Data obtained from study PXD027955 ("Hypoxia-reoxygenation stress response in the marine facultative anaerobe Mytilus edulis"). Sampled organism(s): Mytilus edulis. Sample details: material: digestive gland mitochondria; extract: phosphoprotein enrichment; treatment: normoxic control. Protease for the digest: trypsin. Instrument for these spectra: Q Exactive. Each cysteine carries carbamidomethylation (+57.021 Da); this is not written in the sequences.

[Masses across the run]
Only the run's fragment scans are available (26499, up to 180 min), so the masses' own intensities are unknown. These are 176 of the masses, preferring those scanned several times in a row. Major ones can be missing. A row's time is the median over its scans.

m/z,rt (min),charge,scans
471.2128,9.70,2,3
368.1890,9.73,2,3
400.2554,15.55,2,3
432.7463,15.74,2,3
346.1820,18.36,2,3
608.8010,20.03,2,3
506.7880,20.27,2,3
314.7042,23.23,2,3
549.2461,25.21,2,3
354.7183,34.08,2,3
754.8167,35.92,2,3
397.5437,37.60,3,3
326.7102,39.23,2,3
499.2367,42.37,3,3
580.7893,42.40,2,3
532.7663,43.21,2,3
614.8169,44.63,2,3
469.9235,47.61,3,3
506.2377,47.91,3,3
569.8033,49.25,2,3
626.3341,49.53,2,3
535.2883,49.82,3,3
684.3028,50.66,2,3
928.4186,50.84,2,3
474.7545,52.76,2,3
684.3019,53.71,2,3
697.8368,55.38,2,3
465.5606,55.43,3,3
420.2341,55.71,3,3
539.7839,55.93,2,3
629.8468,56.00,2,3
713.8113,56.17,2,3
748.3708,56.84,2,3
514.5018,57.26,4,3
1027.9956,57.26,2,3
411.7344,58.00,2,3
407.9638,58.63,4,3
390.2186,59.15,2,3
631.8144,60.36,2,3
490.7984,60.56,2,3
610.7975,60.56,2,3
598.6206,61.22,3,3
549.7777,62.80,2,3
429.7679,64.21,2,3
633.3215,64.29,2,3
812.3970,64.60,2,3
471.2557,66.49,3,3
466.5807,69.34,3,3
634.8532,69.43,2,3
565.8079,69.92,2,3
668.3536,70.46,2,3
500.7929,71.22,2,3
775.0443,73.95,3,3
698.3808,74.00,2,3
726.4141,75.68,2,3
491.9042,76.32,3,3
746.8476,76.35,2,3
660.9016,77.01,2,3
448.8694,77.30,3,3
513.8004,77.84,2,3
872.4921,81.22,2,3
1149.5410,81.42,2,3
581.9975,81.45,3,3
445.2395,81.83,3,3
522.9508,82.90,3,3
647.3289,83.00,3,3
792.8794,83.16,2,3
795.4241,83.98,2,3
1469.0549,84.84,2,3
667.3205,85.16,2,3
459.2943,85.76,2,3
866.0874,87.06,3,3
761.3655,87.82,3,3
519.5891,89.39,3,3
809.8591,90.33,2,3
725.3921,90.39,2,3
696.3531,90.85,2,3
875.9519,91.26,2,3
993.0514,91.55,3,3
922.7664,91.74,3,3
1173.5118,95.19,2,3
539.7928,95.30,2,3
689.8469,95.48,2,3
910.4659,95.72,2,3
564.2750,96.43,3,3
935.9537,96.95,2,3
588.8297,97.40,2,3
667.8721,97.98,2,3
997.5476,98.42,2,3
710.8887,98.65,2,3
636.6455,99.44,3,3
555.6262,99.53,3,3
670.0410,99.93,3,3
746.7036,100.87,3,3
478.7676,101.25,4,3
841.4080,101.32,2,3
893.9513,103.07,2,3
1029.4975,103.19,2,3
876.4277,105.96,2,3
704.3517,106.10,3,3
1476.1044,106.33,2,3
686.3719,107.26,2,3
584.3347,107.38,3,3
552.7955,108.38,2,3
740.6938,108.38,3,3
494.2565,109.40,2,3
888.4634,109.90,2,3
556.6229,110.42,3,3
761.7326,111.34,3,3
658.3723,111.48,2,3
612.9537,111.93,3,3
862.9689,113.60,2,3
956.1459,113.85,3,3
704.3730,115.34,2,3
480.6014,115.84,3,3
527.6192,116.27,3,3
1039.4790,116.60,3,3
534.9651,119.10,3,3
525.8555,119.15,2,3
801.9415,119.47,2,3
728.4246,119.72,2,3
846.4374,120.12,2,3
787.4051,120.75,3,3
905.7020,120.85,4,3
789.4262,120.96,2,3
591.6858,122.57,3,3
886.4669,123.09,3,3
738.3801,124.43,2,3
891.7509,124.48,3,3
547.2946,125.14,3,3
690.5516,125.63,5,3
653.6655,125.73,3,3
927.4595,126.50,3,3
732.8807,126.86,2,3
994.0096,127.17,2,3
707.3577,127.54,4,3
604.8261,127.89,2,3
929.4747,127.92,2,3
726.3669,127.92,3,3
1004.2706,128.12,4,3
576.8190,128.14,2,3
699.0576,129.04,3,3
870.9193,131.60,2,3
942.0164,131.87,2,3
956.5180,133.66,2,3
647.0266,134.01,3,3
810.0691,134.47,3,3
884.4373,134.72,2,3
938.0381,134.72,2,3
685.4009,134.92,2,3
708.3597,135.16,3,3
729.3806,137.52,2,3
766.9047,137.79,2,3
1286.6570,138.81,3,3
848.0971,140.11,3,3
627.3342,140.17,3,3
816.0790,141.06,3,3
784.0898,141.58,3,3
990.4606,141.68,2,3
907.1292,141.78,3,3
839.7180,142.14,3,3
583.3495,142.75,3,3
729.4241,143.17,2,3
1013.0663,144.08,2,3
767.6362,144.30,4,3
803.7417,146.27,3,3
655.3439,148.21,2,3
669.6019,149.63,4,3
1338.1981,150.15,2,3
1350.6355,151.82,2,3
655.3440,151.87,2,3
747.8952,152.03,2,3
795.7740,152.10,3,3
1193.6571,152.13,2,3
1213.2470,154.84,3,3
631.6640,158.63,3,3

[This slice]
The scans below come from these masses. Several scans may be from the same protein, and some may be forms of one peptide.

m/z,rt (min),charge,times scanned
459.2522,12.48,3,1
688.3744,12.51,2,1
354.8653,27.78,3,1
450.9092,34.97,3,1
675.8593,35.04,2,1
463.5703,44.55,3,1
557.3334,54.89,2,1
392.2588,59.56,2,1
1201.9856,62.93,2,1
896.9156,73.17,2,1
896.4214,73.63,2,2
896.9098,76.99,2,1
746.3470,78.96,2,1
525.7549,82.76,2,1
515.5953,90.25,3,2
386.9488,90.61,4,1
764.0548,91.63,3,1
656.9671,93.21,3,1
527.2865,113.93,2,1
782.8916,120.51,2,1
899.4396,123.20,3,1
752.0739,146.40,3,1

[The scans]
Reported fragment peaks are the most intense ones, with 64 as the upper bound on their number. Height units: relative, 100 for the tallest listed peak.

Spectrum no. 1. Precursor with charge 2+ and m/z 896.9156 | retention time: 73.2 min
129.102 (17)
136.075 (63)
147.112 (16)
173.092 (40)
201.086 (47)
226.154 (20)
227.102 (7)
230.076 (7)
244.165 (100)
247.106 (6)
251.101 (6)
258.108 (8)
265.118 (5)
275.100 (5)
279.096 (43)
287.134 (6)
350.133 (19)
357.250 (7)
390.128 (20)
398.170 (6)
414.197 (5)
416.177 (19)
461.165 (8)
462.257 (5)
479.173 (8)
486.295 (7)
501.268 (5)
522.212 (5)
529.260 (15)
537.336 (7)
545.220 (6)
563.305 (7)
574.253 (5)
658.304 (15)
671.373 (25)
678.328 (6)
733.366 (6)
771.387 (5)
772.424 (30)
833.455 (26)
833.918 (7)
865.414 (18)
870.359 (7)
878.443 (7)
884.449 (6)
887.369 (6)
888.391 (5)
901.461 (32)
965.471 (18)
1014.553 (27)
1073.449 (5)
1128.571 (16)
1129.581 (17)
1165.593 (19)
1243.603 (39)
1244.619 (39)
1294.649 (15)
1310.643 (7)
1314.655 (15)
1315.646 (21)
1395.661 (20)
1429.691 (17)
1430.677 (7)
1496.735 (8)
Putative peptide: AEYDANN[+0.9840]LETGQEIPK, probability 0.70 or AEYDAN[+0.9840]NLETGQEIPK, probability 0.25
Localization is not certain.
Source protein: DUOX (MEDL_49121, A0A8S3TS27)
Matched peaks, assuming the first: y1-H2O 129.102; imm(Y) 136.075; y1 147.112; a2 173.092; b2 201.086; y2-H2O 226.154; internal NN[+0.9840] 230.076; y2 244.165; internal YD-CO 251.101; internal QE 258.108; internal YD 279.096; internal TGQ 287.134; internal YDA 350.133; y3 357.250; internal ANN[+0.9840]L 414.197; internal ETGQ 416.177; b4-H2O 461.165; b4 479.173; y4 486.295; y6 671.373; y7 772.424; y8-NH3 884.449; prec-NH3^2 888.391; y8 901.461; y9 1014.553; y10 1129.581; y11 1243.603; y12 1314.655; y13 1429.691

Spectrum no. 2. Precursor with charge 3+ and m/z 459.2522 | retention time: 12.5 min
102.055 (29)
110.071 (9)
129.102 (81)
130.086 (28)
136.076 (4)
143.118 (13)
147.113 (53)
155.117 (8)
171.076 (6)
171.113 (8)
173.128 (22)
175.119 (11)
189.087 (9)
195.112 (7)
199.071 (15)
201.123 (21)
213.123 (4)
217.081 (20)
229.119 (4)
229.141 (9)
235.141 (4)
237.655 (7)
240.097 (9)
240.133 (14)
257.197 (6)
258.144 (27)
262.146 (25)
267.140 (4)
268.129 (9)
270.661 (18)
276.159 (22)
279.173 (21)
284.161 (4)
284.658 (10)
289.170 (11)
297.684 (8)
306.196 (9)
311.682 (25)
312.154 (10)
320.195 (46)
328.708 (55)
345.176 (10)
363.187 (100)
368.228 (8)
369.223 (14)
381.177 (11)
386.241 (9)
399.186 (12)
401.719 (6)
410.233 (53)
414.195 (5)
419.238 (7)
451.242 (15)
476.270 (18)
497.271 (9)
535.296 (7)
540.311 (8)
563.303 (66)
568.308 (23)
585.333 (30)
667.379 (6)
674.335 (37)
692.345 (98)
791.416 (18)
Putative peptide: KKEQAVESISEK, probability 0.99
Source protein: Uncharacterized protein (MEDL_9578, A0A8S3QH57)
Matched peaks: imm(E) 102.055; b2^2 129.102; y1-NH3 130.086; internal AV-CO 143.118; y1 147.113; internal AV 171.113; internal SI-CO 173.128; internal ES-CO 189.087; internal ES-H2O 199.071; internal SI 201.123; internal ES 217.081; internal VE 229.119; b2 257.197; y2-H2O 258.144; b5-NH3^2 284.658; y3-H2O 345.176; y3 363.187; b3-H2O 368.228; b3 386.241; y4 476.270; b4-NH3 497.271; y5 563.303; b5-NH3 568.308; b5 585.333; b6-NH3 667.379; y6-H2O 674.335; y6 692.345; y7 791.416

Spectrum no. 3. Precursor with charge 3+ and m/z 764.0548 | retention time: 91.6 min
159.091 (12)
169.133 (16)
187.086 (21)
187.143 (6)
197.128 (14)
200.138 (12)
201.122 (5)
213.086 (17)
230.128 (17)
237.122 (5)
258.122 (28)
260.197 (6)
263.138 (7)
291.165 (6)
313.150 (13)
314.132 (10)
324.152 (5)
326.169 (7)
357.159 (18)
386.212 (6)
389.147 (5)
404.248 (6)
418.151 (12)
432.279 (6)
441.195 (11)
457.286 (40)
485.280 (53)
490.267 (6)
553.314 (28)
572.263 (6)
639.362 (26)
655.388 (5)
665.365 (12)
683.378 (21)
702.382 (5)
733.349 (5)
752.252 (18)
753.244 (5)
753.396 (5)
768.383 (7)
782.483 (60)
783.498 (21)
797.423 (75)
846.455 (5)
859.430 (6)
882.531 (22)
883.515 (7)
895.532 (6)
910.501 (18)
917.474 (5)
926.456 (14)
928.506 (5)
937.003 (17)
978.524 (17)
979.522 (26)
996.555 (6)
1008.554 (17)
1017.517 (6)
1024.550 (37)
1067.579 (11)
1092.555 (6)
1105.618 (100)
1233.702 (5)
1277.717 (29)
Putative peptide: no peptide assigned

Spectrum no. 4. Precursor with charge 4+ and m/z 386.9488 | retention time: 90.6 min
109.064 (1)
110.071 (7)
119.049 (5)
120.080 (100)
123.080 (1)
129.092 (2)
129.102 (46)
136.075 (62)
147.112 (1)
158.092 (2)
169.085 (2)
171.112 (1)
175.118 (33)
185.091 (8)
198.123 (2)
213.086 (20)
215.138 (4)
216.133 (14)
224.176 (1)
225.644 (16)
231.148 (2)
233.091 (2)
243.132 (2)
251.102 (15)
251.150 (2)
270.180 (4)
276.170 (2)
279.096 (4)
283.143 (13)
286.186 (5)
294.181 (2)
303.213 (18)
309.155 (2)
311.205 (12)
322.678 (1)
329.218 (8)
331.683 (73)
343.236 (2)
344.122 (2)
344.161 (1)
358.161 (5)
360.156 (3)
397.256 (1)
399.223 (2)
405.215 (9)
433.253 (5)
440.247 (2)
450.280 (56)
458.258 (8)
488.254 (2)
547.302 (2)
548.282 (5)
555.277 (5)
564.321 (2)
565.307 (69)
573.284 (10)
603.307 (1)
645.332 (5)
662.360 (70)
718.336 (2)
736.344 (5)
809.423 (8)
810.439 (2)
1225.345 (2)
Putative peptide: SKLEDYFPDFKR, probability 0.98
Source protein: Guanine nucleotide-binding protein G(s) subunit alpha (MEDL_2858, A0A8S3PU17)
Matched peaks: imm(F) 120.080; imm(Y) 136.075; y1-NH3 158.092; y1 175.118; internal PD-CO 185.091; b2-H2O 198.123; internal PD 213.086; internal LE-CO 215.138; b2 216.133; y3^2 225.644; internal LE 243.132; internal DY-CO 251.102; internal FK 276.170; internal DY 279.096; y2-NH3 286.186; y2 303.213; b3-H2O 311.205; y5-H2O^2 322.678; b3 329.218; y5^2 331.683; internal LED 358.161; internal FPD 360.156; y6^2 405.215; y3-NH3 433.253; b4-H2O 440.247; y3 450.280; b4 458.258; y4-H2O 547.302; y4-NH3 548.282; b5-H2O 555.277; y4 565.307; b5 573.284; y5-NH3 645.332; y5 662.360; b6-H2O 718.336; b6 736.344; y6 809.423

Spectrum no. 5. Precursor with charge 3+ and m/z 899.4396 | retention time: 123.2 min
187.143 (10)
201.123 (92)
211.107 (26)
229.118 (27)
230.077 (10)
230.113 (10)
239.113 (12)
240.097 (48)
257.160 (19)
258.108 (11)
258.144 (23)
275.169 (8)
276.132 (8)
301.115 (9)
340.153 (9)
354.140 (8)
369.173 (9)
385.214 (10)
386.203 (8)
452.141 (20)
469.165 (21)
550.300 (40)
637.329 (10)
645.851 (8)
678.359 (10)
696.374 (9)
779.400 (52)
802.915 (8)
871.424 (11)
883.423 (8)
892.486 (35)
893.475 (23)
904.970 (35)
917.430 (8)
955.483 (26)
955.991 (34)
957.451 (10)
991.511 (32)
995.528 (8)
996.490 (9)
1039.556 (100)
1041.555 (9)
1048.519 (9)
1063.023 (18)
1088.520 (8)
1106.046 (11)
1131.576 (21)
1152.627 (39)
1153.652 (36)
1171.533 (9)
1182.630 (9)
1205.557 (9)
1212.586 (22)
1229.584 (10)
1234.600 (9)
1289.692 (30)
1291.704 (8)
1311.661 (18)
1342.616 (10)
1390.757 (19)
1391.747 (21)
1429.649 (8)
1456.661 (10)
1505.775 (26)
Putative peptide: EVEQNDATGFVDTHIFITQFQQK selected as M+1, probability 0.80 or EVEQN[+0.9840]DATGFVDTHIFITQFQQK, probability 0.15
Deamidation and a 13C precursor both add about 1 Da.
Source protein: DUOX (MEDL_49121, A0A8S3TS27)
Matched peaks, assuming the first: a2 201.123; b2-H2O 211.107; b2 229.118; internal ND 230.077; internal TQ 230.113; internal TH 239.113; internal EQ-H2O 240.097; y2-H2O 257.160; internal EQ 258.108; y2-NH3 258.144; y2 275.169; internal QF 276.132; internal NDA 301.115; b3-H2O 340.153; internal DTH 354.140; y3-NH3 386.203; y4 550.300; y5 678.359; y6 779.400; y13^2 802.915; y7 892.486; y15^2 904.970; y16^2 955.483; y16^2 iso1 955.991; y8 1039.556; y18^2 1048.519; y9 1152.627; y10 1289.692; y11 1390.757; y12 1505.775

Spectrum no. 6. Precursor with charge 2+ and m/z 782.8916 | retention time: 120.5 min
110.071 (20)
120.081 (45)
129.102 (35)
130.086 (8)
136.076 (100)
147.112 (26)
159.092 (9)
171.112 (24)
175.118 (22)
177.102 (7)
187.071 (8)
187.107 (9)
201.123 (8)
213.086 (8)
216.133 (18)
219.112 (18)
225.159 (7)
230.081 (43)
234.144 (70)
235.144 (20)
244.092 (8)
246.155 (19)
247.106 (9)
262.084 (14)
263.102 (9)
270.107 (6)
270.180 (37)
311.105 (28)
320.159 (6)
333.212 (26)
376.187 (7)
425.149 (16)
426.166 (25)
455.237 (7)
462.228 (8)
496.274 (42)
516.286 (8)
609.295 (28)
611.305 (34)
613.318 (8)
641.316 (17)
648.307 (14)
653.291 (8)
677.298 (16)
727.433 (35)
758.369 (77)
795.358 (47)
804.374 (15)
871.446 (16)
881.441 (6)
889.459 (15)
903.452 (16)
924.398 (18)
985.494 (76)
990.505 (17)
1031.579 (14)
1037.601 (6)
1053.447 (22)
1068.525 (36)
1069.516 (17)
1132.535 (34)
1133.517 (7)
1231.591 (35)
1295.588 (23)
Putative peptide: LGVYM[+15.9949]NIFDYVSK, probability 0.99
Source protein: Mitochondrial 2-oxoglutarate/malate carrier protein (MEDL_28930, A0A8S3S3E6)
Matched peaks: imm(F) 120.081; y1-H2O 129.102; y1-NH3 130.086; imm(Y) 136.076; y1 147.112; b2 171.112; internal VS 187.107; y2-H2O 216.133; y2 234.144; internal M[+15.9949]N 262.084; internal FD 263.102; b3 270.180; internal YM[+15.9949] 311.105; internal GVY 320.159; y3 333.212; internal IFD 376.187; internal YM[+15.9949]N 425.149; internal FDY 426.166; y4 496.274; y5 611.305; y10^2 648.307; b6-NH3 677.298; y6 758.369; y7 871.446; y8 985.494; y9-CH4SO 1068.525; y9 1132.535; y10-CH4SO 1231.591; y10 1295.588

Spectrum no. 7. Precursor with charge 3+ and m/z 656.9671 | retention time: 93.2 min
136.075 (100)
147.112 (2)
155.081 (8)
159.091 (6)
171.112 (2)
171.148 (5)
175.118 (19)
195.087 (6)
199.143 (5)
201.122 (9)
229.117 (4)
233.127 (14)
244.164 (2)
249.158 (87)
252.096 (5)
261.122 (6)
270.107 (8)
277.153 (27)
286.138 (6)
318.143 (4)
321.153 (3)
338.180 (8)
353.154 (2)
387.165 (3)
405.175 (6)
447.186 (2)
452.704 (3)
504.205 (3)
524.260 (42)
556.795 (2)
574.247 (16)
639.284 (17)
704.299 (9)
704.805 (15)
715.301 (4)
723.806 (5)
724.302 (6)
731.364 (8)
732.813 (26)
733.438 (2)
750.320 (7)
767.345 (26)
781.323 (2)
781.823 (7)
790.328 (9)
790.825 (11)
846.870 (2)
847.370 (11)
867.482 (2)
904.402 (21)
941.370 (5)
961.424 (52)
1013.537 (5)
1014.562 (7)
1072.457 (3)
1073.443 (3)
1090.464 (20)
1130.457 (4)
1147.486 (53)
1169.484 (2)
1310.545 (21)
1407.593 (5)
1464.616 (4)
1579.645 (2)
Putative peptide: LYLDGPYGEGHQDWYR, probability 0.99
Source protein: DUOX (MEDL_49121, A0A8S3TS27)
Matched peaks: imm(Y) 136.075; internal GP 155.081; imm(W) 159.091; y1 175.118; internal GH 195.087; internal LD-CO 201.122; internal LD 229.117; internal PY-CO 233.127; a2 249.158; internal PY 261.122; internal DGP 270.107; b2 277.153; internal LDG 286.138; internal GPY 318.143; y2-NH3 321.153; y2 338.180; internal PYGE 447.186; y6^2 452.704; internal PYGEG 504.205; y3 524.260; y9^2 574.247; y4 639.284; y11^2 704.299; y11^2 iso1 704.805; y12-H2O^2 723.806; y12-NH3^2 724.302; y12^2 732.813; y5-NH3 750.320; y5 767.345; y13-H2O^2 781.323; y13^2 790.328; y13^2 iso1 790.825; y14^2 846.870; y6 904.402; y7 961.424; y8-H2O 1072.457; y8-NH3 1073.443; y8 1090.464; y9-NH3 1130.457; y9 1147.486; y10 1310.545; y11 1407.593; y12 1464.616; y13 1579.645

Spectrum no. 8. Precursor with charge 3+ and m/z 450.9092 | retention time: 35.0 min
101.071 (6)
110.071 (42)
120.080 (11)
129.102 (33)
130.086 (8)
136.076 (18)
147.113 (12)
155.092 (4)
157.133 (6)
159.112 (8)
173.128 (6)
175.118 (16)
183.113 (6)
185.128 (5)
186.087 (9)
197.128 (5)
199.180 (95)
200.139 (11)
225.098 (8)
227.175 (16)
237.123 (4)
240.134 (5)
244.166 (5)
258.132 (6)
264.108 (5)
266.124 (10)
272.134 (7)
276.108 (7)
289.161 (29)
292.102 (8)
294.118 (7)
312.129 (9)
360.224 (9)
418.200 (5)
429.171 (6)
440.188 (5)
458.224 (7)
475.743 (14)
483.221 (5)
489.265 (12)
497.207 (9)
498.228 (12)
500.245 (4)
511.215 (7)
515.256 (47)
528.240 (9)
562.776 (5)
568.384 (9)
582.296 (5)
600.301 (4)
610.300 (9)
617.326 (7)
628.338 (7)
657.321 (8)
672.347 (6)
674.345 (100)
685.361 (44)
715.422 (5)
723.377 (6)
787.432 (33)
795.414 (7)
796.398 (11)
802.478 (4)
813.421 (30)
Putative peptide: LLSSHQGLPENR, probability 0.99
Source protein: SLC4A11 (MEDL_31981, A0A8S3SD04)
Matched peaks: imm(Q) 101.071; imm(H) 110.071; y1 175.118; internal QG 186.087; a2 199.180; internal SH 225.098; b2 227.175; y4^2 258.132; internal HQ 266.124; y2-NH3 272.134; y2 289.161; internal SSH-H2O 294.118; internal SSH 312.129; y3 418.200; internal SSHQ 440.188; y8^2 475.743; y4-NH3 498.228; y4 515.256; y10^2 562.776; y5 628.338; y6 685.361; b7 723.377; y7-H2O 795.414; y7-NH3 796.398; y7 813.421

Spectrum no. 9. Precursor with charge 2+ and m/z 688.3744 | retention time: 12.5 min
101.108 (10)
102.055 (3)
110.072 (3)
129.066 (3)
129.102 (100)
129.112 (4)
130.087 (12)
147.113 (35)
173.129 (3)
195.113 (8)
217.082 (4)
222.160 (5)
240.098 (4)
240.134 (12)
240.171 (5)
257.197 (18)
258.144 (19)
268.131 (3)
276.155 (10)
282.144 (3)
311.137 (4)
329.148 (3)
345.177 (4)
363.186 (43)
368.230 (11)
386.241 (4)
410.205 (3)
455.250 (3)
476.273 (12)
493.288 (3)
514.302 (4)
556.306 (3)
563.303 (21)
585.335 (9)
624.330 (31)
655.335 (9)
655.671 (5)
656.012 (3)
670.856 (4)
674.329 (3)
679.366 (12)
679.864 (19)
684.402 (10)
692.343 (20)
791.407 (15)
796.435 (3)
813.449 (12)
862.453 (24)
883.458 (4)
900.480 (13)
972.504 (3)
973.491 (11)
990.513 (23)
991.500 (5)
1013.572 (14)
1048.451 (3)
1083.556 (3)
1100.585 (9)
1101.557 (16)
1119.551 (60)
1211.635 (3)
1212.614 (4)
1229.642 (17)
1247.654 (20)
The same neutral mass as scan 2, in a different charge state and at about the same time. Recurring here: scan 2's b3, b5, y1, y3, y4, y5, y6 and y7.
Putative peptide: KKEQAVESISEK, probability 0.99
Source protein: Uncharacterized protein (MEDL_9578, A0A8S3QH57)
Matched peaks: a1 101.108; imm(E) 102.055; y1-H2O 129.102; y1-NH3 130.087; y1 147.113; internal ES 217.082; b2-NH3 240.171; b2 257.197; y2-H2O 258.144; y2 276.155; internal EQA-H2O 311.137; internal EQA 329.148; y3-H2O 345.177; y3 363.186; b3-H2O 368.230; b3 386.241; y4 476.273; b4 514.302; y5 563.303; b5 585.335; y11^2 624.330; y6-H2O 674.329; prec-H2O^2 679.366; prec-NH3^2 679.864; b6 684.402; y6 692.343; y7 791.407; b7 813.449; y8 862.453; b8-NH3 883.458; b8 900.480; y9-H2O 972.504; y9-NH3 973.491; y9 990.513; b9 1013.572; b10-NH3 1083.556; b10 1100.585; y10-H2O 1101.557; y10 1119.551; b11-H2O 1211.635; b11-NH3 1212.614; b11 1229.642; y11 1247.654

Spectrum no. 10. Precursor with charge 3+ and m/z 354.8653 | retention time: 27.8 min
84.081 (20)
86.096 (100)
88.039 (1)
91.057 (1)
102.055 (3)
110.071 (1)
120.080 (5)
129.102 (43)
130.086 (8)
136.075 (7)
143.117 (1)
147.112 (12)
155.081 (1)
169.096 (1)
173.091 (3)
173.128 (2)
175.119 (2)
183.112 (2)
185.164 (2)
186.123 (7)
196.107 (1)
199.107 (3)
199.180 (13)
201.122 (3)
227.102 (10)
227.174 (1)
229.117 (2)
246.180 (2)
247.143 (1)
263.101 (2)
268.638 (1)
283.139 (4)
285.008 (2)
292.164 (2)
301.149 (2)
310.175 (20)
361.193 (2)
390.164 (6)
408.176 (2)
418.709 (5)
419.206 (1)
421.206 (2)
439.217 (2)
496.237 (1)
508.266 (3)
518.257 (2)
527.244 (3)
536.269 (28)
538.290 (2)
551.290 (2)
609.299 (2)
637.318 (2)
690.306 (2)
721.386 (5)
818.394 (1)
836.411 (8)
Putative peptide: IIDGKPEYK, probability 0.99
Source protein: Mitochondrial 2-oxoglutarate/malate carrier protein (MEDL_28930, A0A8S3S3E6)
Matched peaks: imm(K-NH3) 84.081; imm(L/I) 86.096; imm(D) 88.039; imm(E) 102.055; y1-H2O 129.102; y1-NH3 130.086; imm(Y) 136.075; y1 147.112; internal GK 186.123; internal PE-CO 199.107; a2 199.180; internal ID-CO 201.122; internal PE 227.102; b2 227.174; internal ID 229.117; y4^2 268.638; y2-H2O 292.164; internal DGK 301.149; y2 310.175; y6^2 361.193; internal PEY 390.164; y7^2 418.709; y3-H2O 421.206; y3 439.217; y4-H2O 518.257; y4 536.269; y6 721.386; y7-H2O 818.394; y7 836.411

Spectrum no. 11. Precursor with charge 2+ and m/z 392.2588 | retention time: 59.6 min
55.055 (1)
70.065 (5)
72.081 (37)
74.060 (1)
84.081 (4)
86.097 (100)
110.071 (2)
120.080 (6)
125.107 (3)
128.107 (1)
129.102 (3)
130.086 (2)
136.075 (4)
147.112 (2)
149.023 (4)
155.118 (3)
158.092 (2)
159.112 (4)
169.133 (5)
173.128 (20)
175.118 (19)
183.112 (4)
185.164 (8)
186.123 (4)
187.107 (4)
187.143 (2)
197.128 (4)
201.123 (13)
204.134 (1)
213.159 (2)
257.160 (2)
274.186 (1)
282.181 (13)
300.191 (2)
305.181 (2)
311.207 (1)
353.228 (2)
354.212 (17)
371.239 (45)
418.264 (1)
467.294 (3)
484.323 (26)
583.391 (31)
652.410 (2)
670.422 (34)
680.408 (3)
Putative peptide: unidentified

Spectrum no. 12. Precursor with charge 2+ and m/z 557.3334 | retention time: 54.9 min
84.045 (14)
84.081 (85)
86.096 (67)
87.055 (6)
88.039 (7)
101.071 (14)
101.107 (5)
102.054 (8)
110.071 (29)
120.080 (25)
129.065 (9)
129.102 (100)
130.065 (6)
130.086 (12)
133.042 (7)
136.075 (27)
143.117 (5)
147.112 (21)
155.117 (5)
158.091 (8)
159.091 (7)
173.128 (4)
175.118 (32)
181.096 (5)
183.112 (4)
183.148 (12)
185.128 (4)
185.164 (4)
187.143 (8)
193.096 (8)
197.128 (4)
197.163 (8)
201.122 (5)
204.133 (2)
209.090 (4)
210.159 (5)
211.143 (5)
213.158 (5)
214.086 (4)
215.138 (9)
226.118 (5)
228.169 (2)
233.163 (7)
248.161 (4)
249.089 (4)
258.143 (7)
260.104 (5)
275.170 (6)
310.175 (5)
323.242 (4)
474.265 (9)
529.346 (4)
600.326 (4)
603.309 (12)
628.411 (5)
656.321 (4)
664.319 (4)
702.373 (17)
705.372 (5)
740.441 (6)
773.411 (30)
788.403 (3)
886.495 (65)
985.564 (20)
Putative peptide: KVLAVEALDR, probability 0.99
Source protein: Methyltransferase FkbM domain-containing protein (MEDL_57138, A0A8S3URS7)
Matched peaks: imm(E-H2O) 84.045; imm(K-NH3) 84.081; imm(L/I) 86.096; imm(D) 88.039; a1 101.107; imm(E) 102.054; y1-NH3 158.091; y1 175.118; b2-H2O 210.159; b2-NH3 211.143; b2 228.169; b3-H2O 323.242; y4 474.265; y5 603.309; y6 702.373; y7 773.411; y8 886.495; y9 985.564

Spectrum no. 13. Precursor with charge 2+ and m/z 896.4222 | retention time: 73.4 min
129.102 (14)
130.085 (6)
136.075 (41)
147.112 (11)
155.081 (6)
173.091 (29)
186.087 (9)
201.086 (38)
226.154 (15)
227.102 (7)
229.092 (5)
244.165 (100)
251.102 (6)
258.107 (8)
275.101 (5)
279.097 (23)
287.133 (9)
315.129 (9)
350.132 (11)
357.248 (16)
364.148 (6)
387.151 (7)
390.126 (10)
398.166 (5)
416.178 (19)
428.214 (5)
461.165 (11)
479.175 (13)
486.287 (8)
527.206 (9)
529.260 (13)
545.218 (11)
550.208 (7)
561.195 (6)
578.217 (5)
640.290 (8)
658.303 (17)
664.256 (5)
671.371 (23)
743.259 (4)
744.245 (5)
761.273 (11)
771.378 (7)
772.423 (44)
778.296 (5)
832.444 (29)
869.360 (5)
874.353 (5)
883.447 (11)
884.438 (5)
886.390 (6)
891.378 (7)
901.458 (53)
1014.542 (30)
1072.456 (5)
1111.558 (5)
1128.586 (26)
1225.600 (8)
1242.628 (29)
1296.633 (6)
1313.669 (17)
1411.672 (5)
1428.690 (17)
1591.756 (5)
Putative peptide: AEYDANNLETGQEIPK, probability 0.99
Source protein: DUOX (MEDL_49121, A0A8S3TS27)
Matched peaks: y1-H2O 129.102; y1-NH3 130.085; imm(Y) 136.075; y1 147.112; a2 173.091; internal AN 186.087; b2 201.086; y2-H2O 226.154; internal NN 229.092; y2 244.165; internal YD-CO 251.102; internal QE 258.107; internal YD 279.097; internal TGQ 287.133; internal GQE 315.129; internal YDA 350.132; y3 357.248; b3 364.148; internal ETGQ 416.178; internal GQEI 428.214; b4-H2O 461.165; b4 479.175; y4 486.287; b5 550.208; b6 664.256; y6 671.371; b7-NH3 761.273; y7 772.423; b7 778.296; b8-NH3 874.353; y8-H2O 883.447; y8-NH3 884.438; b8 891.378; y8 901.458; y9 1014.542; y10-NH3 1111.558; y10 1128.586; y11-NH3 1225.600; y11 1242.628; y12-NH3 1296.633; y12 1313.669; y13-NH3 1411.672; y13 1428.690; y14 1591.756

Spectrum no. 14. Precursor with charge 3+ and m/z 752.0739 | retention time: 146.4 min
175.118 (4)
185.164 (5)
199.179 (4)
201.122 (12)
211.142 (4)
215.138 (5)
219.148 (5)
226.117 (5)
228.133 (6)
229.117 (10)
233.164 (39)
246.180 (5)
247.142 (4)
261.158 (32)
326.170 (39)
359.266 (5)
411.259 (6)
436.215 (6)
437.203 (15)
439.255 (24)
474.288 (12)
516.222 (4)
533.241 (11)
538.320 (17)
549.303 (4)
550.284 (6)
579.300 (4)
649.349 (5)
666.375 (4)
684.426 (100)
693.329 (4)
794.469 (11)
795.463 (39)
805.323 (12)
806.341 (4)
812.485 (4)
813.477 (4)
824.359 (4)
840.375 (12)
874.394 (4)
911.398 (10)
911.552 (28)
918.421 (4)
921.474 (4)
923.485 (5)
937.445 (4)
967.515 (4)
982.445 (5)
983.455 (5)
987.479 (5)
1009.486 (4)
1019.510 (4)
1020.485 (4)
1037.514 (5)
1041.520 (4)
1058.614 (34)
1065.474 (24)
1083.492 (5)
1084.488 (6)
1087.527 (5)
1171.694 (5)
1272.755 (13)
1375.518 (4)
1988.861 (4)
Putative peptide: FLFGGGGGM[+15.9949]AATLFVQPLDLVK, probability 0.90
Source protein: Mitochondrial 2-oxoglutarate/malate carrier protein (MEDL_28930, A0A8S3S3E6)
Matched peaks: internal LD-CO 201.122; internal PL 211.142; internal TL 215.138; internal FV-CO 219.148; internal QP 226.117; internal VQ 228.133; internal LD 229.117; a2 233.164; y2 246.180; internal FV 247.142; b2 261.158; internal PLD 326.170; y3 359.266; internal PLDL 439.255; y4 474.288; internal PLDLV 538.320; b6 579.300; y6 684.426; b8 693.329; y7-H2O 794.469; y7-NH3 795.463; y7 812.485; b9 840.375; b10 911.398; y8 911.552; b11 982.445; b11 iso1 983.455; y9 1058.614; b12-H2O 1065.474; b12 1083.492; b12 iso1 1084.488; y10 1171.694; y11 1272.755

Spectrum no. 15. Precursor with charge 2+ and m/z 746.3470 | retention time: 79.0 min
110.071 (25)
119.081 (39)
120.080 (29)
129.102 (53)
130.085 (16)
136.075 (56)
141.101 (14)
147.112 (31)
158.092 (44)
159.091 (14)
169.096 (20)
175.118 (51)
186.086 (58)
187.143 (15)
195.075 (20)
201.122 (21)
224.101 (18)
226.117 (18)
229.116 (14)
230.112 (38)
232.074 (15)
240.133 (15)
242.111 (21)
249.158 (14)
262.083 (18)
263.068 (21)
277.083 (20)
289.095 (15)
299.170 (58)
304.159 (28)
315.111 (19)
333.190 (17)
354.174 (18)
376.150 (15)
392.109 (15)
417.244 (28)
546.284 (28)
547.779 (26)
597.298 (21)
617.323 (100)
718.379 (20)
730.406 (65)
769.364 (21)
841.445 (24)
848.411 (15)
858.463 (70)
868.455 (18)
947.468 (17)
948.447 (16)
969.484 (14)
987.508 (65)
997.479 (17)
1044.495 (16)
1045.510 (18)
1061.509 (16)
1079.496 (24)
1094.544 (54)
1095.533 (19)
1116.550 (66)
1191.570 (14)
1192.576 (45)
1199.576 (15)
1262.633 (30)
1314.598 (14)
Putative peptide: IDM[+15.9949]EEQIAELER, probability 0.90
Source protein: Uncharacterized protein (MEDL_9578, A0A8S3QH57)
Matched peaks: y1-NH3 158.092; y1 175.118; a2 201.122; b2 229.116; y2 304.159; b3 376.150; internal DM[+15.9949]E 392.109; y3 417.244; y4 546.284; y5 617.323; y6 730.406; y7-NH3 841.445; y7 858.463; y8-H2O 969.484; y8 987.508; y9 1116.550; y10-CH4SO 1199.576

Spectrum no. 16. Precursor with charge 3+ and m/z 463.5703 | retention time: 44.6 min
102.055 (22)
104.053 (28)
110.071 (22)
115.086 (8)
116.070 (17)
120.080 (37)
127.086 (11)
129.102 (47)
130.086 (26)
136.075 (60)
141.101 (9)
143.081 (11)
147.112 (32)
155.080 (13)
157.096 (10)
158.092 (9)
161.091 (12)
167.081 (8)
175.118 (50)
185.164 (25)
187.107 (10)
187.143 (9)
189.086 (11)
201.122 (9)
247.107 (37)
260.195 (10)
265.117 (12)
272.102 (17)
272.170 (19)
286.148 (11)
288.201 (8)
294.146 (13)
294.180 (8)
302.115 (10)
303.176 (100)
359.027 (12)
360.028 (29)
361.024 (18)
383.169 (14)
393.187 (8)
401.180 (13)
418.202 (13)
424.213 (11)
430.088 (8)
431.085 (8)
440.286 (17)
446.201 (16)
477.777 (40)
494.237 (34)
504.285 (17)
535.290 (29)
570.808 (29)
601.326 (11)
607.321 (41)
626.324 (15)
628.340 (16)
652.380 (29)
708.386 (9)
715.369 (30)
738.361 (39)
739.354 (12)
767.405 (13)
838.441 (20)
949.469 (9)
Putative peptide: M[+15.9949]TADGRLPIDQR, probability 0.99
Source protein: Mitochondrial 2-oxoglutarate/malate carrier protein (MEDL_28930, A0A8S3S3E6)
Matched peaks: imm(M) 104.053; y1-NH3 158.092; y1 175.118; y2-NH3 286.148; b3-H2O 302.115; y2 303.176; y3-NH3 401.180; y3 418.202; y8^2 477.777; y9^2 535.290; y10^2 570.808; y5 628.340

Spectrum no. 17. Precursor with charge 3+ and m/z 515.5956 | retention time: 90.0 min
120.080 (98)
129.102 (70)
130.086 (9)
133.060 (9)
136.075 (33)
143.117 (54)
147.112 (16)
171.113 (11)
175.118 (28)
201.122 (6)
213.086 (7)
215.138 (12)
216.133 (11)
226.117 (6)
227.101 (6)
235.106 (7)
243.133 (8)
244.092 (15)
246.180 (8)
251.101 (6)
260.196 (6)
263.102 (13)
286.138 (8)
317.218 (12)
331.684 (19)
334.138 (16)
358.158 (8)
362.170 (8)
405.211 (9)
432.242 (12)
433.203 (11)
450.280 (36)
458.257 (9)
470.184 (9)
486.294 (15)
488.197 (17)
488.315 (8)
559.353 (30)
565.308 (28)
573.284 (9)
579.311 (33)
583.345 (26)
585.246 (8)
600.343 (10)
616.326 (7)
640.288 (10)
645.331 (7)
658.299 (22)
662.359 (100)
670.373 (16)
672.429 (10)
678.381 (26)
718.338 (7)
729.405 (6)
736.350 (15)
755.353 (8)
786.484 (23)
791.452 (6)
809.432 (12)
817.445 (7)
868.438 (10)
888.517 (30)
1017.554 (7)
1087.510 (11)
The same neutral mass as scan 4, at another charge. Shared peaks include that scan's b5, b6, y1, y3, y4, y5, y5^2 and y6.
Putative peptide: SKLEDYFPDFKR, probability 0.98
Source protein: Guanine nucleotide-binding protein G(s) subunit alpha (MEDL_2858, A0A8S3PU17)
Matched peaks: imm(F) 120.080; imm(Y) 136.075; y1 175.118; b2 216.133; y5^2 331.684; internal LED 358.158; b7-H2O^2 433.203; y3 450.280; b4 458.257; y4 565.308; b5 573.284; y5-NH3 645.331; y5 662.359; b6-H2O 718.338; b6 736.350; y6 809.432; y8 1087.510
Looks chimeric with: GIDDKEPLVFDAVK [z=3] - y1 147.112; b2 171.113; y2 246.180; b3 286.138; y3 317.218; y4 432.242; y5 579.311; b6 658.299; y6 678.381; b7 755.353; b8 868.438; y8 888.517; y9 1017.554

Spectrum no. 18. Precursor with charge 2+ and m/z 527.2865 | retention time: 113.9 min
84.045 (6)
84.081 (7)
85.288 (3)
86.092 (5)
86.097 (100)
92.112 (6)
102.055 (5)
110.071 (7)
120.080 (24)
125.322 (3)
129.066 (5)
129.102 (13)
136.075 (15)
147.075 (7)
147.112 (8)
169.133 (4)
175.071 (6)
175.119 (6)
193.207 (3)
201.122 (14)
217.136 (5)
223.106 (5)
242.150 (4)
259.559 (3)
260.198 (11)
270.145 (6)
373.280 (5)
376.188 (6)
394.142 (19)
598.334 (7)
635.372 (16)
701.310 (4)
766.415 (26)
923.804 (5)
Putative peptide: SSIMFDLLK, probability 0.99
Source protein: Methyltransferase FkbM domain-containing protein (MEDL_57138, A0A8S3URS7)
Matched peaks: imm(K-NH3) 84.081; imm(L/I) 86.097; imm(F) 120.080; y1-H2O 129.102; a2 147.075; y1 147.112; b2 175.071; internal SI 201.122; y2 260.198; b3-H2O 270.145; y3 373.280; internal FDL 376.188; internal MFD 394.142; y5 635.372; y6 766.415

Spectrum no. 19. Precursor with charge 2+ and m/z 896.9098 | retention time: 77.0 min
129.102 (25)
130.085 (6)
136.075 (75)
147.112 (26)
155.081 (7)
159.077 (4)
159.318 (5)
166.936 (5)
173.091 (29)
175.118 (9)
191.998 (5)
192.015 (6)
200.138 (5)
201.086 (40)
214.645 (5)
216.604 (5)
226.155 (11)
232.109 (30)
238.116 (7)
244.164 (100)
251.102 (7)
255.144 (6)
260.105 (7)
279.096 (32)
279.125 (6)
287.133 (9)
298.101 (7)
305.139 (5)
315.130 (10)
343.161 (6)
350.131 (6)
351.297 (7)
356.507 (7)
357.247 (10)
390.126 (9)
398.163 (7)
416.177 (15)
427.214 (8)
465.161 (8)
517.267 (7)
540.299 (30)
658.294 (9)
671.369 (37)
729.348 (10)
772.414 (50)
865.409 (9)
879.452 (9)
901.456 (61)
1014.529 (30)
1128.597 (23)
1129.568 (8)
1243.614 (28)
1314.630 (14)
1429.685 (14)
Putative peptide: AEYDAN[+0.9840]NLETGQEIPK, probability 0.50 or AEYDANN[+0.9840]LETGQEIPK, probability 0.50
Localization is not certain.
Source protein: DUOX (MEDL_49121, A0A8S3TS27)
Matched peaks, assuming the first: y1-H2O 129.102; y1-NH3 130.085; imm(Y) 136.075; y1 147.112; internal TG 159.077; a2 173.091; b2 201.086; y2-H2O 226.155; y2 244.164; internal YD-CO 251.102; internal YD 279.096; internal TGQ 287.133; internal GQE 315.130; internal N[+0.9840]NL 343.161; internal YDA 350.131; y3 357.247; internal ETGQ 416.177; internal YDAN[+0.9840] 465.161; y6 671.369; y7 772.414; y8 901.456; y11 1243.614; y13 1429.685

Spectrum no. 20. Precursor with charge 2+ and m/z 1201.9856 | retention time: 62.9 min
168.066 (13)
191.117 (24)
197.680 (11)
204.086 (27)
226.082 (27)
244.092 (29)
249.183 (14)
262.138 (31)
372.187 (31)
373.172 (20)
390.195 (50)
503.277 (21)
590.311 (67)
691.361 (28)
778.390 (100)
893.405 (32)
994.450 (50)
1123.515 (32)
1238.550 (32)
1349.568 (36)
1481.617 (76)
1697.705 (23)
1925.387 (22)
Putative peptide: AFENEDSEDQDETDSTSIQDK, probability 0.99
Source protein: Uncharacterized protein (MEDL_9578, A0A8S3QH57)
Matched peaks: a2 191.117; internal EN-H2O 226.082; internal EN 244.092; y2 262.138; y3-H2O 372.187; y3-NH3 373.172; y3 390.195; y4 503.277; y5 590.311; y6 691.361; y7 778.390; y8 893.405; y9 994.450; y10 1123.515; y11 1238.550; y12-NH3 1349.568; y13 1481.617; y15 1697.705

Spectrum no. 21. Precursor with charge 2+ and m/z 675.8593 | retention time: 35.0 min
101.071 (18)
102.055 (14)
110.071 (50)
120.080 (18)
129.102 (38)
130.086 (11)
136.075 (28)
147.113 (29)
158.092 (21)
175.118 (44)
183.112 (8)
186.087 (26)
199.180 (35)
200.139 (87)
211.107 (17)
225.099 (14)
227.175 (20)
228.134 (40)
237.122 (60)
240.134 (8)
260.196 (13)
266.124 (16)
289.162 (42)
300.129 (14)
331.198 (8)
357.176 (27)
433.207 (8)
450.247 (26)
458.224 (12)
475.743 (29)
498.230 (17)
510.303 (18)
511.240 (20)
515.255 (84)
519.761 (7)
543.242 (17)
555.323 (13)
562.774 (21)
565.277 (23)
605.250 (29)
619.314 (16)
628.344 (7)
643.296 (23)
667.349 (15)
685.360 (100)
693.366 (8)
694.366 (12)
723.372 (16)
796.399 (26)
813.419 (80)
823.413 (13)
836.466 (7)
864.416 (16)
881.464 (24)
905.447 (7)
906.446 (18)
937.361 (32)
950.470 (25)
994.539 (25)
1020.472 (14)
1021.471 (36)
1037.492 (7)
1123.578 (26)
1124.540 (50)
The same neutral mass as scan 8, at another charge and at about the same time. The peaks in common include that scan's y1, y2, y4, y5, y6, y7, y8^2 and y10^2.
Putative peptide: LLSSHQGLPENR, probability 0.99
Source protein: SLC4A11 (MEDL_31981, A0A8S3SD04)
Matched peaks: imm(Q) 101.071; imm(E) 102.055; imm(H) 110.071; y1-NH3 158.092; y1 175.118; internal QG 186.087; a2 199.180; internal SH 225.099; b2 227.175; internal HQ 266.124; y2 289.162; y8^2 475.743; y4-NH3 498.230; y4 515.255; y10^2 562.774; y11^2 619.314; y5 628.344; prec-NH3^2 667.349; y6 685.360; b7 723.372; y7-NH3 796.399; y7 813.419; b8 836.466; y8 950.470; y10 1124.540

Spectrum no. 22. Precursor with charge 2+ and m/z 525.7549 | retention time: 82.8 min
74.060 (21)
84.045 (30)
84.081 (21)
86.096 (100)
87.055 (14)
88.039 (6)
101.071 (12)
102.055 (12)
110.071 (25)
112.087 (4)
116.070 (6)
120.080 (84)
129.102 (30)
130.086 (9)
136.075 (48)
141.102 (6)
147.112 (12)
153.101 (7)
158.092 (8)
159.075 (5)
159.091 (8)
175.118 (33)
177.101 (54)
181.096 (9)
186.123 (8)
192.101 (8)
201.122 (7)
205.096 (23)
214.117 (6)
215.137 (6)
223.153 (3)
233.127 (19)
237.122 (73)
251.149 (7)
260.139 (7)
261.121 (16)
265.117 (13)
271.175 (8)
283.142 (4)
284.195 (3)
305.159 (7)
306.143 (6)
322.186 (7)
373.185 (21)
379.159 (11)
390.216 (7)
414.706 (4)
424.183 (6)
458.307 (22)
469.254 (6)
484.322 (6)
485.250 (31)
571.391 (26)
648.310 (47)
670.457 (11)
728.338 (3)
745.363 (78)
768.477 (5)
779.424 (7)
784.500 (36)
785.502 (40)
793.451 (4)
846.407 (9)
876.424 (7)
Putative peptide: GFTPYYFR, probability 0.99
Source protein: Mitochondrial 2-oxoglutarate/malate carrier protein (MEDL_28930, A0A8S3S3E6)
Matched peaks: imm(T) 74.060; imm(R-NH3) 112.087; imm(F) 120.080; imm(Y) 136.075; y1-NH3 158.092; y1 175.118; a2 177.101; b2 205.096; y2-NH3 305.159; b3 306.143; y2 322.186; y5^2 373.185; y6-H2O^2 414.706; internal PYY 424.183; y3 485.250; y4 648.310; y5-NH3 728.338; y5 745.363; y6 846.407
Looks chimeric with: TYNVIGIIR [z=2] - b2 265.117; b3 379.159; y4 458.307; y5 571.391; y6 670.457; y7 784.500

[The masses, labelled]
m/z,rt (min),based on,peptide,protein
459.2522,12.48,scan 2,KKEQAVESISEK,Uncharacterized protein (A0A8S3QH57)
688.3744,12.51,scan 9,KKEQAVESISEK,Uncharacterized protein (A0A8S3QH57)
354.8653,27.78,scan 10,IIDGKPEYK,Mitochondrial 2-oxoglutarate/malate carrier protein (A0A8S3S3E6)
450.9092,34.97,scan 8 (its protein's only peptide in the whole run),LLSSHQGLPENR,SLC4A11 (A0A8S3SD04) (rests on one peptide)
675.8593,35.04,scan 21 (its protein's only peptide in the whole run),LLSSHQGLPENR,SLC4A11 (A0A8S3SD04) (rests on one peptide)
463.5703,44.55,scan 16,M[+15.9949]TADGRLPIDQR,Mitochondrial 2-oxoglutarate/malate carrier protein (A0A8S3S3E6)
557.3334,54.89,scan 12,KVLAVEALDR,Methyltransferase FkbM domain-containing protein (A0A8S3URS7)
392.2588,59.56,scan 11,no label,-
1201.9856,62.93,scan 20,AFENEDSEDQDETDSTSIQDK,Uncharacterized protein (A0A8S3QH57)
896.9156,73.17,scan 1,AEYDANN[+0.9840]LETGQEIPK (site uncertain),DUOX (A0A8S3TS27)
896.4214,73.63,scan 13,AEYDANNLETGQEIPK,DUOX (A0A8S3TS27)
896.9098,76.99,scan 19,AEYDAN[+0.9840]NLETGQEIPK (site uncertain),DUOX (A0A8S3TS27)
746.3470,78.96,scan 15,IDM[+15.9949]EEQIAELER,Uncharacterized protein (A0A8S3QH57)
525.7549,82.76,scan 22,GFTPYYFR,Mitochondrial 2-oxoglutarate/malate carrier protein (A0A8S3S3E6)
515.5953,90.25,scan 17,SKLEDYFPDFKR,Guanine nucleotide-binding protein G(s) subunit alpha (A0A8S3PU17)
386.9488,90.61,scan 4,SKLEDYFPDFKR,Guanine nucleotide-binding protein G(s) subunit alpha (A0A8S3PU17)
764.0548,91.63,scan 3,no label,-
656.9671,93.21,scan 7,LYLDGPYGEGHQDWYR,DUOX (A0A8S3TS27)
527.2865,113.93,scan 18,SSIMFDLLK,Methyltransferase FkbM domain-containing protein (A0A8S3URS7)
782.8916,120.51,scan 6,LGVYM[+15.9949]NIFDYVSK,Mitochondrial 2-oxoglutarate/malate carrier protein (A0A8S3S3E6)
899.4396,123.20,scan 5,EVEQNDATGFVDTHIFITQFQQK selected as M+1 (uncertain),DUOX (A0A8S3TS27)
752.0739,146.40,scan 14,FLFGGGGGM[+15.9949]AATLFVQPLDLVK,Mitochondrial 2-oxoglutarate/malate carrier protein (A0A8S3S3E6)

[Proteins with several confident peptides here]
- Scans 1, 5, 7, 13 and 19: 3 peptides of DUOX (MEDL_49121, A0A8S3TS27). These scans cover residues 848-879 and 939-961 of its 1052 residues.
- Scans 2, 9, 15 and 20: 3 peptides of Uncharacterized protein (MEDL_9578, A0A8S3QH57). These scans cover residues 23-34, 124-144 and 180-191 of its 501 residues.
- Scans 6, 10, 14, 16 and 22: 5 peptides of Mitochondrial 2-oxoglutarate/malate carrier protein (MEDL_28930, A0A8S3S3E6). These scans cover residues 13-34, 87-99, 136-147, 241-249 and 270-277 of its 306 residues.
- Scans 12 and 18: 2 peptides of Methyltransferase FkbM domain-containing protein (MEDL_57138, A0A8S3URS7). These scans cover residues 122-130 and 157-166 of its 338 residues.